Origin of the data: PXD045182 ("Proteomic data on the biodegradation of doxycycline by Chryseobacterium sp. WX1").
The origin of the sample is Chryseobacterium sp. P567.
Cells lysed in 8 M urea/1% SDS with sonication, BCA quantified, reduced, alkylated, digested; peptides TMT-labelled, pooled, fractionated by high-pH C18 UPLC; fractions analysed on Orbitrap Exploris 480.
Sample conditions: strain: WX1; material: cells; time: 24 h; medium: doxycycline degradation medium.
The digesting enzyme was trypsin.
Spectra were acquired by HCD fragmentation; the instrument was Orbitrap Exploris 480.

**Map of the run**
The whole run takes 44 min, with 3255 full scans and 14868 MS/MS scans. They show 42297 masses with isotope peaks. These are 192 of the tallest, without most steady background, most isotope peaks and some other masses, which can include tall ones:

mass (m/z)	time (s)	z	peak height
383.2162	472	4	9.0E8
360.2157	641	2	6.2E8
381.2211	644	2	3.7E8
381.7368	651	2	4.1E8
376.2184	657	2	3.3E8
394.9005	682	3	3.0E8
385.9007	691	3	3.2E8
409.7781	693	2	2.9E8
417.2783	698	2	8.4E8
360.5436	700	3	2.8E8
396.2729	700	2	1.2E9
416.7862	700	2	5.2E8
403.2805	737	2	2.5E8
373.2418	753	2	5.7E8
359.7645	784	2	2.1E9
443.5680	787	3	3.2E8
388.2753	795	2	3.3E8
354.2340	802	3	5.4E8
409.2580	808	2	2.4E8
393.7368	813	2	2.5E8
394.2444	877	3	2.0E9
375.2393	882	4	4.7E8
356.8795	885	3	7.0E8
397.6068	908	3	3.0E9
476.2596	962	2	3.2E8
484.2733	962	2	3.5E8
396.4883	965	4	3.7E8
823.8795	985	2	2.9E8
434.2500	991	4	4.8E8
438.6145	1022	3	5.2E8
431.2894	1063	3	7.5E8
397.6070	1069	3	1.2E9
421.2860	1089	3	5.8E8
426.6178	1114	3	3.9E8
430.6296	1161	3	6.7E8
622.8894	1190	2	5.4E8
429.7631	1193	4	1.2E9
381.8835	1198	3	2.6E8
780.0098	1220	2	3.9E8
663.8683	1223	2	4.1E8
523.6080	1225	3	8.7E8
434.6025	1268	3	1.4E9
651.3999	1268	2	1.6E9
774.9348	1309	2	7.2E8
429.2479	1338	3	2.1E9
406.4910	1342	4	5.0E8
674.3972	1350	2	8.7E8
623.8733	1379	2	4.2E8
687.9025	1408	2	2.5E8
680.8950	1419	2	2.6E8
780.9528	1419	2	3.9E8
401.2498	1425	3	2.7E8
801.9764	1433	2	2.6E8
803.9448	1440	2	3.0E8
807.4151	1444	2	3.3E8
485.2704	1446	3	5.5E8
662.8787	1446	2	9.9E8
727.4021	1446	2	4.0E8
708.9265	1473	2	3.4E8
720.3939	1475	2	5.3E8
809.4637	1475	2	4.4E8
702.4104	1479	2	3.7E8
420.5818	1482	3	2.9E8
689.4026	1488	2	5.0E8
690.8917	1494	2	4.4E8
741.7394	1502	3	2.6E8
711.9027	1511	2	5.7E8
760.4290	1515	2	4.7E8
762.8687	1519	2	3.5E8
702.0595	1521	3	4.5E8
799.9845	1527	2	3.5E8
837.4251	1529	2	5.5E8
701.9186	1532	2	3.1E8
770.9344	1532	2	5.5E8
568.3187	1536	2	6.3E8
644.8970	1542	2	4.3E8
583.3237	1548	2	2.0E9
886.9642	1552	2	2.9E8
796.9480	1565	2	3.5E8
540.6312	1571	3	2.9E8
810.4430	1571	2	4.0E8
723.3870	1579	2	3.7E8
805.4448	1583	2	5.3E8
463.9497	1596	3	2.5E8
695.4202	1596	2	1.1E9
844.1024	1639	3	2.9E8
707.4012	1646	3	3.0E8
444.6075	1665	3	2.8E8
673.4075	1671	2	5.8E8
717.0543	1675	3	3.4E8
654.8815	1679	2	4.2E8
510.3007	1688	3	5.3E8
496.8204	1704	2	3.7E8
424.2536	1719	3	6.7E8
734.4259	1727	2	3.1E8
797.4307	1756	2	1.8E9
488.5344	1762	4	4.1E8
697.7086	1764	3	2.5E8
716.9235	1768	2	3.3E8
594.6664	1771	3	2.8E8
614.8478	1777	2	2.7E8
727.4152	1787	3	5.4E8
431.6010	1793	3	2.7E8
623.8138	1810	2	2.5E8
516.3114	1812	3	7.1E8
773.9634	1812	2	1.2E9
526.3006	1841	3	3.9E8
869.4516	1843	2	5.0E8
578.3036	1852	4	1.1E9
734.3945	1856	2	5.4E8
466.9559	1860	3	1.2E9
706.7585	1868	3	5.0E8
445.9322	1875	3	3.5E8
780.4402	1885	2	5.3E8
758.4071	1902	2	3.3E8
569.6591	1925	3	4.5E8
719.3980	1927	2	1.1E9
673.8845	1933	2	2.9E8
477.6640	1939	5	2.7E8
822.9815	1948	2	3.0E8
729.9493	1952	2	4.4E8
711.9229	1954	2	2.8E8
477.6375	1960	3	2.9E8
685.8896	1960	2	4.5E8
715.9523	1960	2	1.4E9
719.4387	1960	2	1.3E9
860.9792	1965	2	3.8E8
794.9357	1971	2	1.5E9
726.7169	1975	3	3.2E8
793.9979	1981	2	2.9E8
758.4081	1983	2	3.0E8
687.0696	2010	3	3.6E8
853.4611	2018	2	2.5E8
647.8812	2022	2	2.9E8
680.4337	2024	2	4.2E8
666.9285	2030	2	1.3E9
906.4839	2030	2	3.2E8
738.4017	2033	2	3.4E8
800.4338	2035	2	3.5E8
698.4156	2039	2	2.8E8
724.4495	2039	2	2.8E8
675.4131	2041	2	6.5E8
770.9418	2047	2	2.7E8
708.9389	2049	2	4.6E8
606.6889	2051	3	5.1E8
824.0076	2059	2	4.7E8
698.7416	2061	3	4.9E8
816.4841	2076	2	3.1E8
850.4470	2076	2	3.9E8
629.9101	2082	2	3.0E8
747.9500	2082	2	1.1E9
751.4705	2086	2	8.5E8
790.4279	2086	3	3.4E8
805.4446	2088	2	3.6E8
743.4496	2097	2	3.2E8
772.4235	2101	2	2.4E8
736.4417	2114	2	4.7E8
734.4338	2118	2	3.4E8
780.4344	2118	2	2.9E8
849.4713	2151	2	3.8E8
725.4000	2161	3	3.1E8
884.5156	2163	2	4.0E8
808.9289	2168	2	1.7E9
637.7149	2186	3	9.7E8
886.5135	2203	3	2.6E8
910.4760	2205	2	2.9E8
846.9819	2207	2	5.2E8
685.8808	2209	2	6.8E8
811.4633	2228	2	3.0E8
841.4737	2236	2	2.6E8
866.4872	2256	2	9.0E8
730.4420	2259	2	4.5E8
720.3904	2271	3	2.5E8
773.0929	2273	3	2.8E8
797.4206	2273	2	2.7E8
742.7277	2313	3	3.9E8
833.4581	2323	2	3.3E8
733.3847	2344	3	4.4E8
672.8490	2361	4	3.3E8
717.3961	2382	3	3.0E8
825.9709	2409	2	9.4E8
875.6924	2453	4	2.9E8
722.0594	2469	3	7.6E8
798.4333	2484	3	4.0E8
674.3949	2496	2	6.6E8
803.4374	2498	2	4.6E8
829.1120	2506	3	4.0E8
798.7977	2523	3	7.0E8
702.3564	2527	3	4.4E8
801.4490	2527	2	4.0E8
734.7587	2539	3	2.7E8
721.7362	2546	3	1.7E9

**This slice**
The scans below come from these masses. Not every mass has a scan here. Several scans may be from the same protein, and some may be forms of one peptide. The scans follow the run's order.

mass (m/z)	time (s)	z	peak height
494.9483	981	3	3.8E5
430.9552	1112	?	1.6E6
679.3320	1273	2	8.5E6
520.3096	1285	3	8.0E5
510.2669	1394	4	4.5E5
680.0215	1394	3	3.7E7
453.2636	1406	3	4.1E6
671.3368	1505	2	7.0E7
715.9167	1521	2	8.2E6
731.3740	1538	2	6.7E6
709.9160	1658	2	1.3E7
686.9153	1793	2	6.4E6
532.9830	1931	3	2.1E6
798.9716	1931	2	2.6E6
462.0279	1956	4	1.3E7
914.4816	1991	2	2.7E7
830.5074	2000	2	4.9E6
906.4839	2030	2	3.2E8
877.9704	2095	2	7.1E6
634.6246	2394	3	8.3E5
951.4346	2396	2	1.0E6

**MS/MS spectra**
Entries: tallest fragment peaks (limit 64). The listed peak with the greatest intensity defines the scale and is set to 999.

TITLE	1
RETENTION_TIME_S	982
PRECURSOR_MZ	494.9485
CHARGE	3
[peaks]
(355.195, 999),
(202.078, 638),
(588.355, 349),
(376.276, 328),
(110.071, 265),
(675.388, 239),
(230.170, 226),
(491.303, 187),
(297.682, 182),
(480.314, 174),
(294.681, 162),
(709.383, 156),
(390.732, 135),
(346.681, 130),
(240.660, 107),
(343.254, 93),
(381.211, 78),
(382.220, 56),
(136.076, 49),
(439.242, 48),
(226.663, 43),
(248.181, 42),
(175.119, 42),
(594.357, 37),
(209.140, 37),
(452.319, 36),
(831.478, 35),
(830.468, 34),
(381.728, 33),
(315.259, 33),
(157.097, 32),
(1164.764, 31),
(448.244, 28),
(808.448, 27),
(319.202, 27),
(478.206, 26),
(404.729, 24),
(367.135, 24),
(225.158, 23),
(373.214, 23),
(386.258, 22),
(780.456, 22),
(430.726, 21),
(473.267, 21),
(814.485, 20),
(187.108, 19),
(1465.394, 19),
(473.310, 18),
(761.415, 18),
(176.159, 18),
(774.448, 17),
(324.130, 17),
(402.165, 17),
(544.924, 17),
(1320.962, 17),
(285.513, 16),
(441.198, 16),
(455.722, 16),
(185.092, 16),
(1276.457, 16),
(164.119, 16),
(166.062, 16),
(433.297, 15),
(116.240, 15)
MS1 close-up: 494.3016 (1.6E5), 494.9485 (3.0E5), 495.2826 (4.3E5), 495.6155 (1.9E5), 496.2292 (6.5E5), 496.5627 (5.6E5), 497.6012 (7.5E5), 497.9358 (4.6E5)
Likeliest peptide: (+229.16)-IHNDVSPDK(+229.16)
Est. probability: 50%
Runners-up: (+229.16)-LHNDVSPDK(+229.16) [50%]
Assignments (top candidate): 110.071 imm(H); 157.097 int(SP-CO); 185.092 int(SP); 187.108 int(VS); 230.170 cleaved tag; 240.660 b2++; 294.681 y3++; 297.682 b3++; 315.259 a1; 343.254 b1; 346.681 b4-NH3++; 355.195 b4++; 367.135 int(HND); 376.276 y1; 404.729 b5++; 439.242 b6-H2O++; 448.244 b6++; 452.319 a2; 480.314 b2; 491.303 y2; 588.355 y3; 594.357 b3; 675.388 y4; 709.383 b4; 774.448 y5; 780.456 a5; 808.448 b5

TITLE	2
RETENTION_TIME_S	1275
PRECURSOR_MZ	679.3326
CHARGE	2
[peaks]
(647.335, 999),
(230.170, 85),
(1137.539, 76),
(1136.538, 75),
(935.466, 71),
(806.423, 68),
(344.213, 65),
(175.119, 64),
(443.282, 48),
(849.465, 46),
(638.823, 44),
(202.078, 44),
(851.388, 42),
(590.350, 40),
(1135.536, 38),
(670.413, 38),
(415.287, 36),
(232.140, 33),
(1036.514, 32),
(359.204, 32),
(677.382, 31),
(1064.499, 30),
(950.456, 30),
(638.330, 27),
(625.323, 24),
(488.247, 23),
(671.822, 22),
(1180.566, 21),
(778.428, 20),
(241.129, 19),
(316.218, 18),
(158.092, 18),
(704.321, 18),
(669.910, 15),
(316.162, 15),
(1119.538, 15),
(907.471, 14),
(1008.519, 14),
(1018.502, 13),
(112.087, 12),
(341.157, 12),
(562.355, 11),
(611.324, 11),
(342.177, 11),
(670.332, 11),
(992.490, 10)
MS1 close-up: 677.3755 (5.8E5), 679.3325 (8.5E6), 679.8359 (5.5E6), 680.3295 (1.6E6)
Likeliest peptide: (+229.16)-NVFSEETM(+15.99)R
Est. probability: 99%
Assignments: 112.087 imm(R-NH3); 158.092 y1-NH3; 175.119 y1; 230.170 cleaved tag; 316.218 a1; 344.213 b1; 359.204 y3-CH4SO; 415.287 a2; 443.282 b2; 488.247 y4-CH4SO; 562.355 a3; 590.350 b3; 647.335 precursor-CH4SO++; 670.332 precursor-H2O++; 677.382 b4; 704.321 y6-CH4SO; 778.428 a5; 806.423 b5; 851.388 y7-CH4SO; 907.471 a6; 935.466 b6; 950.456 y8-CH4SO; 1008.519 a7; 1018.502 b7-H2O; 1036.514 b7

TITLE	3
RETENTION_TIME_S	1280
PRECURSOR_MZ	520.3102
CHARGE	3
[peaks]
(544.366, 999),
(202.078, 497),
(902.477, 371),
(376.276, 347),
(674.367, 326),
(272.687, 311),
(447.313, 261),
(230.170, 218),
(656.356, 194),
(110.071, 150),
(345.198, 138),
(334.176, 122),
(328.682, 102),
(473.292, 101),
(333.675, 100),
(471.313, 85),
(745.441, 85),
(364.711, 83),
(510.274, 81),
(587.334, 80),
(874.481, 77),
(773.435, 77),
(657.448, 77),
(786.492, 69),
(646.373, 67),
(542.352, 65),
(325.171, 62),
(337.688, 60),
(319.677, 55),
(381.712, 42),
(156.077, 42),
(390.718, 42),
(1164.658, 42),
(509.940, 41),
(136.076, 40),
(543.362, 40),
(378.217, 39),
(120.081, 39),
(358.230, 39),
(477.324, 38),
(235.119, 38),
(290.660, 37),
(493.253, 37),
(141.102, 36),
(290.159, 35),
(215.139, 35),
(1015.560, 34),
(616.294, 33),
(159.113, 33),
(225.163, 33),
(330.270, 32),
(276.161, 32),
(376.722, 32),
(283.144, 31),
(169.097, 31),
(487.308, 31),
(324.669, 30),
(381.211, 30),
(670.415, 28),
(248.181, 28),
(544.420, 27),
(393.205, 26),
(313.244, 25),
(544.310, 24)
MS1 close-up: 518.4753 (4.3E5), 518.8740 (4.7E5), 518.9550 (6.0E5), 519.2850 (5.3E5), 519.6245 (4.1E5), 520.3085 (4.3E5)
Likeliest peptide: K(+229.16)DNSVEIPAK(+229.16)
Est. probability: 95%
Assignments: 141.102 int(PA-CO); 169.097 int(PA); 230.170 cleaved tag; 272.687 y3++; 328.682 b4-H2O++; 330.270 a1; 337.688 b4++; 376.276 y1; 378.217 b5-H2O++; 447.313 y2; 473.292 b2; 544.366 y3; 587.334 b3; 646.373 a4; 656.356 b4-H2O; 657.448 y4; 674.367 b4; 745.441 a5; 773.435 b5; 786.492 y5; 874.481 a6; 902.477 b6; 1015.560 b7

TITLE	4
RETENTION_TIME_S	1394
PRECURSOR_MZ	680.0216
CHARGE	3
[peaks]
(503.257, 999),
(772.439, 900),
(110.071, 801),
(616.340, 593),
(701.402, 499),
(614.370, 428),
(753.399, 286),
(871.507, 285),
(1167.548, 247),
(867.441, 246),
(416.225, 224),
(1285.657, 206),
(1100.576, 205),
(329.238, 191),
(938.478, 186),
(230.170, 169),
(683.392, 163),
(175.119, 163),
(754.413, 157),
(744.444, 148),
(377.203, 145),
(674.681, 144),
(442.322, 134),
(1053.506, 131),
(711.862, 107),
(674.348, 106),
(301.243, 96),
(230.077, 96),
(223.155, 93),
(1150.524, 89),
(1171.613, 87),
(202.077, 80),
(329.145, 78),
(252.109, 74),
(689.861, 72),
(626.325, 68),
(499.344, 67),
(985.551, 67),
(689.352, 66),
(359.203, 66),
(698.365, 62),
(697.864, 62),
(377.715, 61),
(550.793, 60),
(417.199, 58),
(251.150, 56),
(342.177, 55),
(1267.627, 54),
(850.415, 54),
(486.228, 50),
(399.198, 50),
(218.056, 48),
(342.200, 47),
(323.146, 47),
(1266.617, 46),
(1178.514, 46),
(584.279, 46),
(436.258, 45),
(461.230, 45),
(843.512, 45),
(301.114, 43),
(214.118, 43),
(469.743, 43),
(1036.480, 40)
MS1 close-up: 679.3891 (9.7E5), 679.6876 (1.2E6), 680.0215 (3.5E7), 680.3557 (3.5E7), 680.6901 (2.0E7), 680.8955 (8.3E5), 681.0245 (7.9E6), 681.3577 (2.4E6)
Likeliest peptide: (+229.16)-VLGDSAVNDANHISGPSR
Est. probability: 99%
Assignments: 110.071 imm(H); 175.119 y1; 214.118 int(VN); 223.155 int(HI-CO); 230.077 int(ND); 230.170 cleaved tag; 251.150 int(HI); 252.109 int(NH); 301.114 int(NDA); 301.243 a1; 323.146 int(ANH); 329.145 int(VND); 329.238 b1; 342.177 y3-NH3; 359.203 y3; 377.203 y7++; 399.198 y4-NH3; 416.225 y4; 442.322 b2; 461.230 y9-NH3++; 469.743 y9++; 486.228 y5-NH3; 499.344 b3; 503.257 y5; 584.279 y11++; 614.370 b4; 616.340 y6; 674.348 precursor-NH3+++; 674.681 precursor-NH3+++ isotope; 683.392 b5-H2O; 701.402 b5; 711.862 b12++; 744.444 a6; 753.399 y7; 772.439 b6; 843.512 a7; 850.415 y8-NH3; 867.441 y8; 871.507 b7; 938.478 y9; 985.551 b8; 1036.480 y10-NH3; 1053.506 y10; 1100.576 b9; 1150.524 y11-NH3; 1167.548 y11; 1171.613 b10; 1266.617 y12; 1267.627 y12 isotope; 1285.657 b11

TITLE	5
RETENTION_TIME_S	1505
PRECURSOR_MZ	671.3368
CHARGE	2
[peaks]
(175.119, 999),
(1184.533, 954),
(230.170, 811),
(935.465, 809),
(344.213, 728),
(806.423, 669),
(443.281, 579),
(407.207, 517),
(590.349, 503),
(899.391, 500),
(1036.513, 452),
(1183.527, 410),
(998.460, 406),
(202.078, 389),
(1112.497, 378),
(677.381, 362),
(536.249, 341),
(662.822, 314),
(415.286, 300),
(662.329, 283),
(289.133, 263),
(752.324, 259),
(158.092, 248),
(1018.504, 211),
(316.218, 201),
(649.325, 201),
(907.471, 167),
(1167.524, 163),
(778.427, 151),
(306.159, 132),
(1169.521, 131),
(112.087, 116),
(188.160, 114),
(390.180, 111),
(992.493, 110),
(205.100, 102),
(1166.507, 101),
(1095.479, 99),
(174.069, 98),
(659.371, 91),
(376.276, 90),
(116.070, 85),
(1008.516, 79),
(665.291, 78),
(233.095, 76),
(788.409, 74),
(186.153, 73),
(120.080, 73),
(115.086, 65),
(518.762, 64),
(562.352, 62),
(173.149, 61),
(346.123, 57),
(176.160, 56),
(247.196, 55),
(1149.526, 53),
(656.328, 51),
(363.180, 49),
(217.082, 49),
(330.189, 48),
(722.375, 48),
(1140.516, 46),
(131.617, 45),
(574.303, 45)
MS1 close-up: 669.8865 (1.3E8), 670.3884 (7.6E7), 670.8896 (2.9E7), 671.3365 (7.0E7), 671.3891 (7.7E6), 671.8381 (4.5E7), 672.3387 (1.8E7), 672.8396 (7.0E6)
Relative to scan 2, the neutral mass is about 15.99 Da lighter. The peaks in common include that scan's b1, b2, b3, b4, b5, b6, b7 and y1.
Likeliest peptide: (+229.16)-NVFSEETMR
Est. probability: 99%
Assignments: 112.087 imm(R-NH3); 120.080 imm(F); 158.092 y1-NH3; 175.119 y1; 205.100 int(TM-CO); 217.082 int(SE); 230.170 cleaved tag; 233.095 int(TM); 289.133 y2-NH3; 306.159 y2; 316.218 a1; 344.213 b1; 346.123 int(SEE); 390.180 y3-NH3; 407.207 y3; 415.286 a2; 443.281 b2; 536.249 y4; 562.352 a3; 590.349 b3; 659.371 b4-H2O; 662.329 precursor-H2O++; 662.822 precursor-NH3++; 665.291 y5; 677.381 b4; 752.324 y6; 778.427 a5; 788.409 b5-H2O; 806.423 b5; 899.391 y7; 907.471 a6; 935.465 b6; 998.460 y8; 1008.516 a7; 1018.504 b7-H2O; 1036.513 b7

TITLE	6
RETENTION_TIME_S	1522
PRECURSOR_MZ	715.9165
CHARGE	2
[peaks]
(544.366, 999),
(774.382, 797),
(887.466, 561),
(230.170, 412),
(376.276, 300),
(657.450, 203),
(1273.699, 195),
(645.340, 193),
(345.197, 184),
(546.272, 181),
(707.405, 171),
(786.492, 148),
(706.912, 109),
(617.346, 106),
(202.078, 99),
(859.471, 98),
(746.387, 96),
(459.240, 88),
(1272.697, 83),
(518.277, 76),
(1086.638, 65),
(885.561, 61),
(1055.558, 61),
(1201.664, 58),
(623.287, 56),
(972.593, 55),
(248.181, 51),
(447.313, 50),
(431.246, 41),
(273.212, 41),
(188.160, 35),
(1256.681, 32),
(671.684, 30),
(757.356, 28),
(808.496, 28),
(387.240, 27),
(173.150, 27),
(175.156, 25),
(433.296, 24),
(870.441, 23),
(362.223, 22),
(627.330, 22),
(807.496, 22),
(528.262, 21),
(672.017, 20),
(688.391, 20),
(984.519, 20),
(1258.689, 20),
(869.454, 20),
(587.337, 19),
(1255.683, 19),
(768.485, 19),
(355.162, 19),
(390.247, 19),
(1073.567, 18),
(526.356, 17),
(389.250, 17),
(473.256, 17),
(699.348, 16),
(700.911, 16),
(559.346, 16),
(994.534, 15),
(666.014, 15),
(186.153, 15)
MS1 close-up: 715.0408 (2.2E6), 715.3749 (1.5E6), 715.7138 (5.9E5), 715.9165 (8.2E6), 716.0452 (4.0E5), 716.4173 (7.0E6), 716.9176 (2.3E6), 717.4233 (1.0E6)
Relative to scan 3, the neutral mass is about 128.09 Da lighter. Recurring here: scan 3's y1, y2, y3, y4 and y5. Shifted by that mass: that scan's b2 to 345.197 (b1 here), b3 to 459.240 (b2 here), b4 to 546.272 (b3 here), b5 to 645.340 (b4 here), b6 to 774.382 (b5 here).
Likeliest peptide: (+229.16)-DNSVEIPAK(+229.16)
Est. probability: 99%
Assignments: 230.170 cleaved tag; 345.197 b1; 376.276 y1; 431.246 a2; 447.313 y2; 459.240 b2; 518.277 a3; 526.356 y3-H2O; 528.262 b3-H2O; 544.366 y3; 546.272 b3; 617.346 a4; 627.330 b4-H2O; 645.340 b4; 657.450 y4; 706.912 precursor-H2O++; 707.405 precursor-NH3++; 746.387 a5; 757.356 b5-NH3; 768.485 y5-H2O; 774.382 b5; 786.492 y5; 859.471 a6; 869.454 b6-H2O; 870.441 b6-NH3; 885.561 y6; 887.466 b6; 972.593 y7; 984.519 b7; 1055.558 b8; 1086.638 y8

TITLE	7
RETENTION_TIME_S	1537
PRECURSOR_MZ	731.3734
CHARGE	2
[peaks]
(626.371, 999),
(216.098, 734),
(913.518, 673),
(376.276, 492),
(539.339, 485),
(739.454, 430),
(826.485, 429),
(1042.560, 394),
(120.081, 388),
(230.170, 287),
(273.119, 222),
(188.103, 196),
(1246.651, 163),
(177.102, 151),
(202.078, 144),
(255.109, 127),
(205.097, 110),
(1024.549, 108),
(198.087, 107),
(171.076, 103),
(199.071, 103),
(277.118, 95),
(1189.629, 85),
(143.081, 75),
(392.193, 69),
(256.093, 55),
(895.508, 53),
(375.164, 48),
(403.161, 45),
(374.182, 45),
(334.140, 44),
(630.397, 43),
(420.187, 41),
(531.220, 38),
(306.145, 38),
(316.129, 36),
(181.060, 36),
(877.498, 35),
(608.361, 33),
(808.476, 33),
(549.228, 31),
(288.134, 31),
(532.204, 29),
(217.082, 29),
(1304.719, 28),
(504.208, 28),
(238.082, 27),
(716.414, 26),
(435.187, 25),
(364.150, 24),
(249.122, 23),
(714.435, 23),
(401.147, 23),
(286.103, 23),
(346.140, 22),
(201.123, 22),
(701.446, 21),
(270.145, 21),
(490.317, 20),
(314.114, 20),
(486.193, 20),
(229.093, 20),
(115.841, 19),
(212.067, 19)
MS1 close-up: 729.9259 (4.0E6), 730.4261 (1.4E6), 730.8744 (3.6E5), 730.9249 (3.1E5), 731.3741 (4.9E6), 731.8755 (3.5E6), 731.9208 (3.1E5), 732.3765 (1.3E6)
Likeliest peptide: NTGFESSLSYK(+229.16)
Est. probability: 99%
Assignments: 120.081 imm(F); 177.102 int(GF-CO); 188.103 a2; 198.087 b2-H2O; 199.071 b2-NH3; 201.123 int(SL); 205.097 int(GF); 216.098 b2; 217.082 int(ES); 230.170 cleaved tag; 249.122 int(FE-CO); 255.109 b3-H2O; 256.093 b3-NH3; 273.119 b3; 277.118 int(FE); 288.134 int(TGF-H2O); 306.145 int(TGF); 316.129 int(GFE-H2O); 334.140 int(GFE); 346.140 int(FES-H2O); 364.150 int(FES); 376.276 y1; 392.193 a4; 403.161 b4-NH3; 420.187 b4; 435.187 int(TGFE); 531.220 b5-H2O; 532.204 b5-NH3; 539.339 y2; 549.228 b5; 608.361 y3-H2O; 626.371 y3; 739.454 y4; 808.476 y5-H2O; 826.485 y5; 895.508 y6-H2O; 913.518 y6; 1024.549 y7-H2O; 1042.560 y7; 1189.629 y8; 1246.651 y9

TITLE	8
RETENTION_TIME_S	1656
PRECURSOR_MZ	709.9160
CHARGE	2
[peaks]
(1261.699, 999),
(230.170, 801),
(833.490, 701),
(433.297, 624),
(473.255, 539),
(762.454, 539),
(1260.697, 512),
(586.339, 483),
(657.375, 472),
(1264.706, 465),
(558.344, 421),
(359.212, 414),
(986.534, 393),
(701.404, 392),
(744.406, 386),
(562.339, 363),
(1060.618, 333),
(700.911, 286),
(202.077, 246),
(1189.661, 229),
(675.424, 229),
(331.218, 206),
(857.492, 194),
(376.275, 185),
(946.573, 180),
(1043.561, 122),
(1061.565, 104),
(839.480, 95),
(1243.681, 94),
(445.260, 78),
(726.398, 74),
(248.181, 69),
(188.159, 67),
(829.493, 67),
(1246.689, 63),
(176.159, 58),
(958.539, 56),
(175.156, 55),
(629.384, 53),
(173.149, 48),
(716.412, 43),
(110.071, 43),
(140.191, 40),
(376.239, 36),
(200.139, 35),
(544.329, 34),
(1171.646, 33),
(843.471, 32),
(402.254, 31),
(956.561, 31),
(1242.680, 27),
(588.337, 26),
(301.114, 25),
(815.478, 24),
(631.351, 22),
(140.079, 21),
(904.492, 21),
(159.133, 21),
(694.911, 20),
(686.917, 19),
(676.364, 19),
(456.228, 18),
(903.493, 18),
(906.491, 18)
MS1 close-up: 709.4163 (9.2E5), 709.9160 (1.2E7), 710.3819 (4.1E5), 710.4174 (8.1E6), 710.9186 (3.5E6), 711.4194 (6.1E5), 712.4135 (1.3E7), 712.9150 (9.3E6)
Likeliest peptide: (+229.16)-ENIASLEGK(+229.16)
Est. probability: 99%
Assignments: 230.170 cleaved tag; 331.218 a1; 359.212 b1; 376.275 y1; 433.297 y2; 445.260 a2; 456.228 b2-NH3; 473.255 b2; 544.329 y3-H2O; 558.344 a3; 562.339 y3; 586.339 b3; 629.384 a4; 657.375 b4; 675.424 y4; 700.911 precursor-H2O++; 701.404 precursor-NH3++; 716.412 a5; 726.398 b5-H2O; 744.406 b5; 762.454 y5; 815.478 y6-H2O; 829.493 a6; 833.490 y6; 839.480 b6-H2O; 857.492 b6; 946.573 y7; 958.539 a7; 986.534 b7; 1043.561 b8; 1060.618 y8

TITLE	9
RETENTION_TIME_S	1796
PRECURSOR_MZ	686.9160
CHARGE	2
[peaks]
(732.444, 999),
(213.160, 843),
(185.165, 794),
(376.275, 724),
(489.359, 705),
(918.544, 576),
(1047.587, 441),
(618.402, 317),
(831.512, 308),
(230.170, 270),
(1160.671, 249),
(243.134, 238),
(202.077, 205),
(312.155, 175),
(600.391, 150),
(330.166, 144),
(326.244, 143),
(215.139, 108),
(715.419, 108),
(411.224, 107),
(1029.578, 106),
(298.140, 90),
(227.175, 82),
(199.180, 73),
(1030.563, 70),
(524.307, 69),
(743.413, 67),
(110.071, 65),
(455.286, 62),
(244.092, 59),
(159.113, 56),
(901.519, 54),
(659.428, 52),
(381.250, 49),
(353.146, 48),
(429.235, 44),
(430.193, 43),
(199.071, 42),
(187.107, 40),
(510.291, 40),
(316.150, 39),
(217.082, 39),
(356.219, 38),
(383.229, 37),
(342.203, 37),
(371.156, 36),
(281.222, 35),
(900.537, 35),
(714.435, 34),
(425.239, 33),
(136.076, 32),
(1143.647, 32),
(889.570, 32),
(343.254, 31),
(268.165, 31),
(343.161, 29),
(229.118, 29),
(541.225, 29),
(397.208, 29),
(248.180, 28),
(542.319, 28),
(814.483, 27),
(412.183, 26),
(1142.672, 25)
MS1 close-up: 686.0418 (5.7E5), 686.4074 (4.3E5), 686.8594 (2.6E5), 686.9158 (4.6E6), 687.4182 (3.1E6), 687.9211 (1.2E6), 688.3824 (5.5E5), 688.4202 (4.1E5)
Likeliest peptide: VIIESVNELK(+229.16)
Est. probability: 99%
Assignments: 159.113 int(SV-CO); 185.165 a2; 187.107 int(SV); 199.071 int(ES-H2O); 199.180 int(II-CO); 213.160 b2; 215.139 int(IE-CO); 217.082 int(ES); 227.175 int(II); 230.170 cleaved tag; 243.134 int(IE); 244.092 int(NE); 298.140 int(ESV-H2O); 312.155 int(IES-H2O); 316.150 int(ESV); 326.244 b3; 330.166 int(IES); 343.161 int(VNE); 356.219 int(IIE); 376.275 y1; 429.235 int(IESV); 430.193 int(ESVN); 455.286 b4; 489.359 y2; 542.319 b5; 600.391 y3-H2O; 618.402 y3; 714.435 y4-H2O; 715.419 y4-NH3; 732.444 y4; 814.483 y5-NH3; 831.512 y5; 900.537 y6-H2O; 901.519 y6-NH3; 918.544 y6; 1029.578 y7-H2O; 1030.563 y7-NH3; 1047.587 y7; 1143.647 y8-NH3; 1160.671 y8

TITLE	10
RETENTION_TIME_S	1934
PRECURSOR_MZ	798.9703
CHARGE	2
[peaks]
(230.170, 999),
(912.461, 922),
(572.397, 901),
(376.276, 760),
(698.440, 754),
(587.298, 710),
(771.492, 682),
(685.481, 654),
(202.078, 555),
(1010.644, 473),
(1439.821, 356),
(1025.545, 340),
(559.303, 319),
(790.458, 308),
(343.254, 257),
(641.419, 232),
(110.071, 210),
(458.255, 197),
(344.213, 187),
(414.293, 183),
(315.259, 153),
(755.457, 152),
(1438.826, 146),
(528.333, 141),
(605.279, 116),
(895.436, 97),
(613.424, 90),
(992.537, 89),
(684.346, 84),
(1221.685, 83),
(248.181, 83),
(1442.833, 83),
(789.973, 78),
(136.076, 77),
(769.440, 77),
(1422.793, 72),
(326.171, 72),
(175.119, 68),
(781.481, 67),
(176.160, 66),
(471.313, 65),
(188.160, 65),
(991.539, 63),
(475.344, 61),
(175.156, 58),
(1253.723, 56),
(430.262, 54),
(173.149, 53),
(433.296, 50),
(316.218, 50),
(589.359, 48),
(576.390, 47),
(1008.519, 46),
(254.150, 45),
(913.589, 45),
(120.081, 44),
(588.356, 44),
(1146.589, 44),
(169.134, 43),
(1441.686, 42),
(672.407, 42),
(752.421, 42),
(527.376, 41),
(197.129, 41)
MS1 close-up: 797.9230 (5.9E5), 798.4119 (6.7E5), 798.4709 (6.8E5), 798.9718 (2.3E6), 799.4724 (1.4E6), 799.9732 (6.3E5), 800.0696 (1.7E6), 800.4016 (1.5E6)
Likeliest peptide: (+229.16)-NNEPIDLPVK(+229.16)
Est. probability: 99%
Assignments: 169.134 int(PV-CO); 197.129 int(PV); 230.170 cleaved tag; 316.218 a1; 326.171 int(PID); 344.213 b1; 376.276 y1; 430.262 a2; 458.255 b2; 475.344 y2; 559.303 a3; 572.397 y3; 587.298 b3; 684.346 b4; 685.481 y4; 789.973 precursor-H2O++; 790.458 precursor-NH3++; 895.436 b6-NH3; 912.461 b6; 913.589 y6; 1008.519 b7-NH3; 1010.644 y7; 1025.545 b7; 1253.723 y9

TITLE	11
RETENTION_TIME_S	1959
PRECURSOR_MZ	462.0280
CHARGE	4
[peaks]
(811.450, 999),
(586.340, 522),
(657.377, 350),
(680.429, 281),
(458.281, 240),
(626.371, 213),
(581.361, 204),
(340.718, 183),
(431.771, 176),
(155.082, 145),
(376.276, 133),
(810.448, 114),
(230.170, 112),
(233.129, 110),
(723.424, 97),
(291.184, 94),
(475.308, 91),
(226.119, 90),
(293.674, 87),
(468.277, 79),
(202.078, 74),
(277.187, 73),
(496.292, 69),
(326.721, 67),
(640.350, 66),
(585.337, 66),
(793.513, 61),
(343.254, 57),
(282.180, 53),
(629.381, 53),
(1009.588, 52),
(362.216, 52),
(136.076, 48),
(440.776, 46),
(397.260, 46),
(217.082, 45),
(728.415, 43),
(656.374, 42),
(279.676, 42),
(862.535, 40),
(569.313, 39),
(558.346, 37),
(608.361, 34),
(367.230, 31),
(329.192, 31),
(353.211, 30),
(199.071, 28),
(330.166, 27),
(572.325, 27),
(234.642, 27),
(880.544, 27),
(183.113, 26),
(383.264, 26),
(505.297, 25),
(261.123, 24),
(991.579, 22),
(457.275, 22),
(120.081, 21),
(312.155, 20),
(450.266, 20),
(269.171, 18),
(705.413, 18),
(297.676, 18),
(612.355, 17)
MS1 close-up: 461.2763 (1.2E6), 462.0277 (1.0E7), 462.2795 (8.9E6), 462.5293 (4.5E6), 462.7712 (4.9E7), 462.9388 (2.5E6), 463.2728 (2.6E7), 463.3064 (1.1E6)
Likeliest peptide: (+229.16)-HTLVISELPYSK(+229.16)
Est. probability: 99%
Assignments: 136.076 imm(Y); 230.170 cleaved tag; 234.642 b2++; 282.180 b3-H2O++; 291.184 b3++; 312.155 int(ISE-H2O); 330.166 int(ISE); 340.718 b4++; 353.211 y4-H2O++; 362.216 y4++; 367.230 b1; 376.276 y1; 397.260 b5++; 431.771 b6-H2O++; 440.776 b6++; 450.266 b2-H2O; 468.277 b2; 496.292 b7-H2O++; 505.297 b7++; 581.361 b3; 608.361 y3-H2O; 626.371 y3; 680.429 b4; 705.413 y4-H2O; 723.424 y4; 793.513 b5; 862.535 b6-H2O; 880.544 b6; 991.579 b7-H2O; 1009.588 b7

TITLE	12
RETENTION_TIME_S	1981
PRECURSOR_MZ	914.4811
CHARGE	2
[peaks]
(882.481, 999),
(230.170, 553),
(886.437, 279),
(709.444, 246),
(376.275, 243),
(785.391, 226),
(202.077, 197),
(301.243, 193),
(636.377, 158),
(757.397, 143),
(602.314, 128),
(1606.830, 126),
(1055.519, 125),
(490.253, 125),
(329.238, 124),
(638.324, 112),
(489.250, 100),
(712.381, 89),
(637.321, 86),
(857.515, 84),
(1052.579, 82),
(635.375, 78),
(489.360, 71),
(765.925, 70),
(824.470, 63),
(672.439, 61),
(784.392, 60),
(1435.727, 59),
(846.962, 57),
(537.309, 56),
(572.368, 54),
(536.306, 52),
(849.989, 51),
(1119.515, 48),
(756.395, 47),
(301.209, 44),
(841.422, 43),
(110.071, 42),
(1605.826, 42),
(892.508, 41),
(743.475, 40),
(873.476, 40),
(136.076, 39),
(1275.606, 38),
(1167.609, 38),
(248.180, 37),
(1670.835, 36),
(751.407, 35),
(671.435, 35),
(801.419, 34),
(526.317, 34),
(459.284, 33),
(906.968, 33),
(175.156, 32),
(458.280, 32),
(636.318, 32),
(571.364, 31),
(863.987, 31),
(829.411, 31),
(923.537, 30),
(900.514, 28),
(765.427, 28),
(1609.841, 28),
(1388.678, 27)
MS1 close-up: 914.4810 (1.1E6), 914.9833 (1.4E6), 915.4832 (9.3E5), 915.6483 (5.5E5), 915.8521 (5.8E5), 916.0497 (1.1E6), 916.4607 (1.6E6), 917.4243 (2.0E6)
Likeliest peptide: (+229.16)-VM(+15.99)NADEVDGYLK(+229.16)
Est. probability: 99%
Assignments: 136.076 imm(Y); 230.170 cleaved tag; 301.243 a1; 329.238 b1; 376.275 y1; 489.360 y2; 526.317 b3-CH4SO; 709.444 y4; 712.381 b5-CH4SO; 824.470 y5; 841.422 b6-CH4SO; 882.481 precursor-CH4SO++; 923.537 y6; 1052.579 y7; 1055.519 b8-CH4SO; 1119.515 b8; 1167.609 y8; 1275.606 b10-CH4SO; 1435.727 y11-CH4SO

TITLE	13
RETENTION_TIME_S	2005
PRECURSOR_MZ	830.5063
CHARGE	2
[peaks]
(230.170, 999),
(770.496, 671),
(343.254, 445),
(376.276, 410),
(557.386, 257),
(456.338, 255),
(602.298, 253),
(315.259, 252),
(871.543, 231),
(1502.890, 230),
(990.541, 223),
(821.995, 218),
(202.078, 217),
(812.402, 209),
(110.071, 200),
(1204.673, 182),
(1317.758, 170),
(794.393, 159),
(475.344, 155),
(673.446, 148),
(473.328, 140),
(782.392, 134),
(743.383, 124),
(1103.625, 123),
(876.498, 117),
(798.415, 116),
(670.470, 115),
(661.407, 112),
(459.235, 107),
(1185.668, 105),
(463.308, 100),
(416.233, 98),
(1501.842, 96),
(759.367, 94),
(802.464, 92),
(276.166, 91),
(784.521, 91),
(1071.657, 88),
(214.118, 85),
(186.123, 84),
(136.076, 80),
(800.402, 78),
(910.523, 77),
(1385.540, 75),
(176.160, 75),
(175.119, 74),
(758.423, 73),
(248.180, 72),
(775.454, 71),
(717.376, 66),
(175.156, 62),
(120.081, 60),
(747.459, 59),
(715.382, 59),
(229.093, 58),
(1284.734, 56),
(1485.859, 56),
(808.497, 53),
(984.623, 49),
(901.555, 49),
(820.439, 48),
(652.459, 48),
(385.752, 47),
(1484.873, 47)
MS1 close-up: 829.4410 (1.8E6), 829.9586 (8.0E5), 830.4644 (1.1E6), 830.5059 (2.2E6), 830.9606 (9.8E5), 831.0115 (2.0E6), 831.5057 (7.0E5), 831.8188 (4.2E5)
Likeliest peptide: (+229.16)-ILTINTNGEVK(+229.16)
Est. probability: 99%
Assignments: 230.170 cleaved tag; 315.259 a1; 343.254 b1; 376.276 y1; 456.338 b2; 475.344 y2; 557.386 b3; 652.459 b4-H2O; 661.407 y4; 670.470 b4; 758.423 y5-NH3; 775.454 y5; 821.995 precursor-NH3++; 876.498 y6; 990.541 y7; 1103.625 y8; 1185.668 b9; 1204.673 y9; 1284.734 b10; 1317.758 y10

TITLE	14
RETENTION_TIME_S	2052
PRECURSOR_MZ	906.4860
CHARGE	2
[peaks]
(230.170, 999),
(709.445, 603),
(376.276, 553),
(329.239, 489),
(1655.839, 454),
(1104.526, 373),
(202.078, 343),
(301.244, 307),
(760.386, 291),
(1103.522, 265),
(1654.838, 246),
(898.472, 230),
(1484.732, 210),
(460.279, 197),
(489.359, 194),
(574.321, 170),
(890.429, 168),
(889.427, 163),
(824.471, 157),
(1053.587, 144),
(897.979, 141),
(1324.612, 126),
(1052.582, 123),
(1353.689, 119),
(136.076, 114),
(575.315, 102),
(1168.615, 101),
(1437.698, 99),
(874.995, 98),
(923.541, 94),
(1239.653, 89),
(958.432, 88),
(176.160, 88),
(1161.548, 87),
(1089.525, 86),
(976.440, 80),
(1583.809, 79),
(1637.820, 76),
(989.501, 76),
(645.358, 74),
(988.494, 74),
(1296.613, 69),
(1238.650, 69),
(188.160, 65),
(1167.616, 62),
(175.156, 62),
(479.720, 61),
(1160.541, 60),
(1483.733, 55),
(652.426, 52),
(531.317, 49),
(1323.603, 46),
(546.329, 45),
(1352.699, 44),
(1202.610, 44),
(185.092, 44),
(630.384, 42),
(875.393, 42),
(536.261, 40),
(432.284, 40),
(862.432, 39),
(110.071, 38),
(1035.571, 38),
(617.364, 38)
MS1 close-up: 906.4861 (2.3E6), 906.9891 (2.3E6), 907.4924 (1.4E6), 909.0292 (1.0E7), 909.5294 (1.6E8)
Compared with scan 12, this peptide measures about 15.99 Da lighter. Recurring here: scan 12's b1, y1, y2, y4, y5, y6, y7 and y8. Shifted by that mass: that scan's b8 to 1103.522.
Likeliest peptide: (+229.16)-VMNADEVDGYLK(+229.16)
Est. probability: 99%
Assignments: 136.076 imm(Y); 230.170 cleaved tag; 301.244 a1; 329.239 b1; 376.276 y1; 432.284 a2; 460.279 b2; 489.359 y2; 546.329 a3; 574.321 b3; 617.364 a4; 645.358 b4; 652.426 y3; 709.445 y4; 760.386 b5; 824.471 y5; 889.427 b6; 890.429 b6 isotope; 897.979 precursor-NH3++; 923.541 y6; 988.494 b7; 989.501 b7 isotope; 1052.582 y7; 1053.587 y7 isotope; 1103.522 b8; 1160.541 b9; 1167.616 y8; 1238.650 y9; 1239.653 y9 isotope; 1323.603 b10; 1352.699 y10; 1483.733 y11

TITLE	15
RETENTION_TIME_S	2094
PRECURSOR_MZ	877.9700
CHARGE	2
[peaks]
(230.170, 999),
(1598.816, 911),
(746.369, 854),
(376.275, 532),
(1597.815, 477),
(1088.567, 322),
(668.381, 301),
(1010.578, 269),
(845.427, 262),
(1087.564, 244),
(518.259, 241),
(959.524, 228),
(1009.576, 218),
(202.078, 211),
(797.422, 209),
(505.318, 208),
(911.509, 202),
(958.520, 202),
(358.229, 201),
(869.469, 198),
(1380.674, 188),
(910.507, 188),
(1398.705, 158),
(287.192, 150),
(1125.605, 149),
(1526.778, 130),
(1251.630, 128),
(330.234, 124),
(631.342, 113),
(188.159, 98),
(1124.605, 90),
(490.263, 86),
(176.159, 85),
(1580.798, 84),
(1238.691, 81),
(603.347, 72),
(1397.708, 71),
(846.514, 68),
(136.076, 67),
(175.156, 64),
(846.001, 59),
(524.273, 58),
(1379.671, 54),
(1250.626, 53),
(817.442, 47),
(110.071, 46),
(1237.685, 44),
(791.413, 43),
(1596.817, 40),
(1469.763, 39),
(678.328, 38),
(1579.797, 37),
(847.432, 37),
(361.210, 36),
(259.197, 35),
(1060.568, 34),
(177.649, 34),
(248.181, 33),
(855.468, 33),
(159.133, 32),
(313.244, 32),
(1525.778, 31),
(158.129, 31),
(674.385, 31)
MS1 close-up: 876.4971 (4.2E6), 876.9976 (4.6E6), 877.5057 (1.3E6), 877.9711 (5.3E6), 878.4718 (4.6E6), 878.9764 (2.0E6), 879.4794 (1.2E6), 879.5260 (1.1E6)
Likeliest peptide: (+229.16)-GAC(+57.02)LDVLEYEK(+229.16)
Est. probability: 99%
Assignments: 136.076 imm(Y); 230.170 cleaved tag; 259.197 a1; 287.192 b1; 330.234 a2; 358.229 b2; 376.275 y1; 490.263 a3; 505.318 y2; 518.259 b3; 603.347 a4; 631.342 b4; 668.381 y3; 746.369 b5; 797.422 y4; 910.507 y5; 911.509 y5 isotope; 958.520 b7; 959.524 b7 isotope; 1009.576 y6; 1010.578 y6 isotope; 1087.564 b8; 1088.567 b8 isotope; 1124.605 y7; 1237.685 y8; 1250.626 b9; 1379.671 b10; 1397.708 y9

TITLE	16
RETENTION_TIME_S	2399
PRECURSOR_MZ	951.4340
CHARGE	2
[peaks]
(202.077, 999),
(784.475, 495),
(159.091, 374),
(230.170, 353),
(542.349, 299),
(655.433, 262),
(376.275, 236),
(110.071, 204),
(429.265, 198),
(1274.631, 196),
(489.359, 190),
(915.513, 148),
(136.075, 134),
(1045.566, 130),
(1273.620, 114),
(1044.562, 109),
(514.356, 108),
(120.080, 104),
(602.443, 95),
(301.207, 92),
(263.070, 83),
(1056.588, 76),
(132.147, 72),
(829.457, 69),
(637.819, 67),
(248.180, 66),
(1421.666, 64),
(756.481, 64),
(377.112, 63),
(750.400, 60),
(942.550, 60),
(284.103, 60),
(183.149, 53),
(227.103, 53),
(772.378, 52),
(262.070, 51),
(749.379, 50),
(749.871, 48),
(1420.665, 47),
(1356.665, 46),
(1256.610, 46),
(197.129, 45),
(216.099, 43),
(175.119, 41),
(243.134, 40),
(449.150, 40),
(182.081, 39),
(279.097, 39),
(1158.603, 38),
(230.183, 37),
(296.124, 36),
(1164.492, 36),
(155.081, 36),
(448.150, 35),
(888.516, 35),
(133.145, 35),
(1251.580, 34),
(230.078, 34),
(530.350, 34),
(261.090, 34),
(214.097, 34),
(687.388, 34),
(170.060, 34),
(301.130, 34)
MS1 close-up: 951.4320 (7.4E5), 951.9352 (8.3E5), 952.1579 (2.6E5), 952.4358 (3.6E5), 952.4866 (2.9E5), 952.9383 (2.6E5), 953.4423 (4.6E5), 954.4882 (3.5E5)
Likeliest peptide: (+229.16)-AQILQ(+0.98)MENDM(+15.99)WNY
Est. probability: 98%
Assignments: 136.075 imm(Y); 159.091 imm(W); 182.081 y1; 230.170 cleaved tag; 279.097 y2-NH3; 296.124 y2; 301.207 b1; 377.112 int(NDM(+15.99)); 429.265 b2; 449.150 int(DM(+15.99)W); 514.356 a3; 542.349 b3; 655.433 b4; 756.481 a5; 784.475 b5; 915.513 b6; 1044.562 b7; 1045.566 b7 isotope; 1158.603 b8; 1256.610 b9-NH3; 1273.620 b9; 1356.665 b10-CH4SO; 1420.665 b10; 1421.666 b10 isotope

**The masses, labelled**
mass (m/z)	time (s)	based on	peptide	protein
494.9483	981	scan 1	(+229.16)-IHNDVSPDK(+229.16) (I or L uncertain)	DNA gyrase/topoisomerase IV subunit A (A0A411DMK3)
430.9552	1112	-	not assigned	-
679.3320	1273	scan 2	(+229.16)-NVFSEETM(+15.99)R	Glutamine synthetase type III (A0A411DRI2)
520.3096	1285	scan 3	K(+229.16)DNSVEIPAK(+229.16)	Glutamine synthetase type III (A0A411DRI2)
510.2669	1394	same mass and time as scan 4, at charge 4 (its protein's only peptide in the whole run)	(+229.16)-VLGDSAVNDANHISGPSR	Beta-ketoacyl synthase (A0A411DNW5) (rests on one peptide)
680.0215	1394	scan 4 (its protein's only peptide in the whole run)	(+229.16)-VLGDSAVNDANHISGPSR	Beta-ketoacyl synthase (A0A411DNW5) (rests on one peptide)
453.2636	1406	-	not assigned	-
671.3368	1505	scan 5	(+229.16)-NVFSEETMR	Glutamine synthetase type III (A0A411DRI2)
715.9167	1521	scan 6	(+229.16)-DNSVEIPAK(+229.16)	Glutamine synthetase type III (A0A411DRI2)
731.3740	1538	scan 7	NTGFESSLSYK(+229.16)	SusC/RagA family TonB-linked outer membrane protein (A0A411DRF0)
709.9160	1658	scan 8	(+229.16)-ENIASLEGK(+229.16)	DNA gyrase/topoisomerase IV subunit A (A0A411DMK3)
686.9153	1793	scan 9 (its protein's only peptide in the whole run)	VIIESVNELK(+229.16)	LysR family transcriptional regulator (A0A1Z3W5J5) (rests on one peptide)
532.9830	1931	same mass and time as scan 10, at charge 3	(+229.16)-NNEPIDLPVK(+229.16)	DNA gyrase/topoisomerase IV subunit A (A0A411DMK3)
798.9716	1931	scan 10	(+229.16)-NNEPIDLPVK(+229.16)	DNA gyrase/topoisomerase IV subunit A (A0A411DMK3)
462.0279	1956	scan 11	(+229.16)-HTLVISELPYSK(+229.16)	DNA gyrase/topoisomerase IV subunit A (A0A411DMK3)
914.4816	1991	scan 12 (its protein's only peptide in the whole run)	(+229.16)-VM(+15.99)NADEVDGYLK(+229.16)	DUF4295 domain-containing protein (A0A411DK50) (rests on one peptide)
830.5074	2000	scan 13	(+229.16)-ILTINTNGEVK(+229.16)	DNA gyrase/topoisomerase IV subunit A (A0A411DMK3)
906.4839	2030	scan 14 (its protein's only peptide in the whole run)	(+229.16)-VMNADEVDGYLK(+229.16)	DUF4295 domain-containing protein (A0A411DK50) (rests on one peptide)
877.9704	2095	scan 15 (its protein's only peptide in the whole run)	(+229.16)-GAC(+57.02)LDVLEYEK(+229.16)	Hydroxyacid dehydrogenase (A0AAD0YUR9) (rests on one peptide)
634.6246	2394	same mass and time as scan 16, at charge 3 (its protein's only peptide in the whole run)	(+229.16)-AQILQ(+0.98)MENDM(+15.99)WNY	a variant or close relative of gldN (rests on one peptide)
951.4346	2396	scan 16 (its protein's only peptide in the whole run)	(+229.16)-AQILQ(+0.98)MENDM(+15.99)WNY	a variant or close relative of gldN (rests on one peptide)

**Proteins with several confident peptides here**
- Scans 1, 8, 10, 11 and 13: 5 peptides of DNA gyrase/topoisomerase IV subunit A (EU348_10420, A0A411DMK3, Chryseobacterium indologenes). These scans cover residues 147-156, 235-246, 283-291, 425-433 and 691-701 of its 863 residues.
- Scans 2, 3, 5 and 6: 3 peptides of Glutamine synthetase type III (EU348_18090, A0A411DRI2, Chryseobacterium indologenes). These scans cover residues 19-28 and 36-44 of its 731 residues.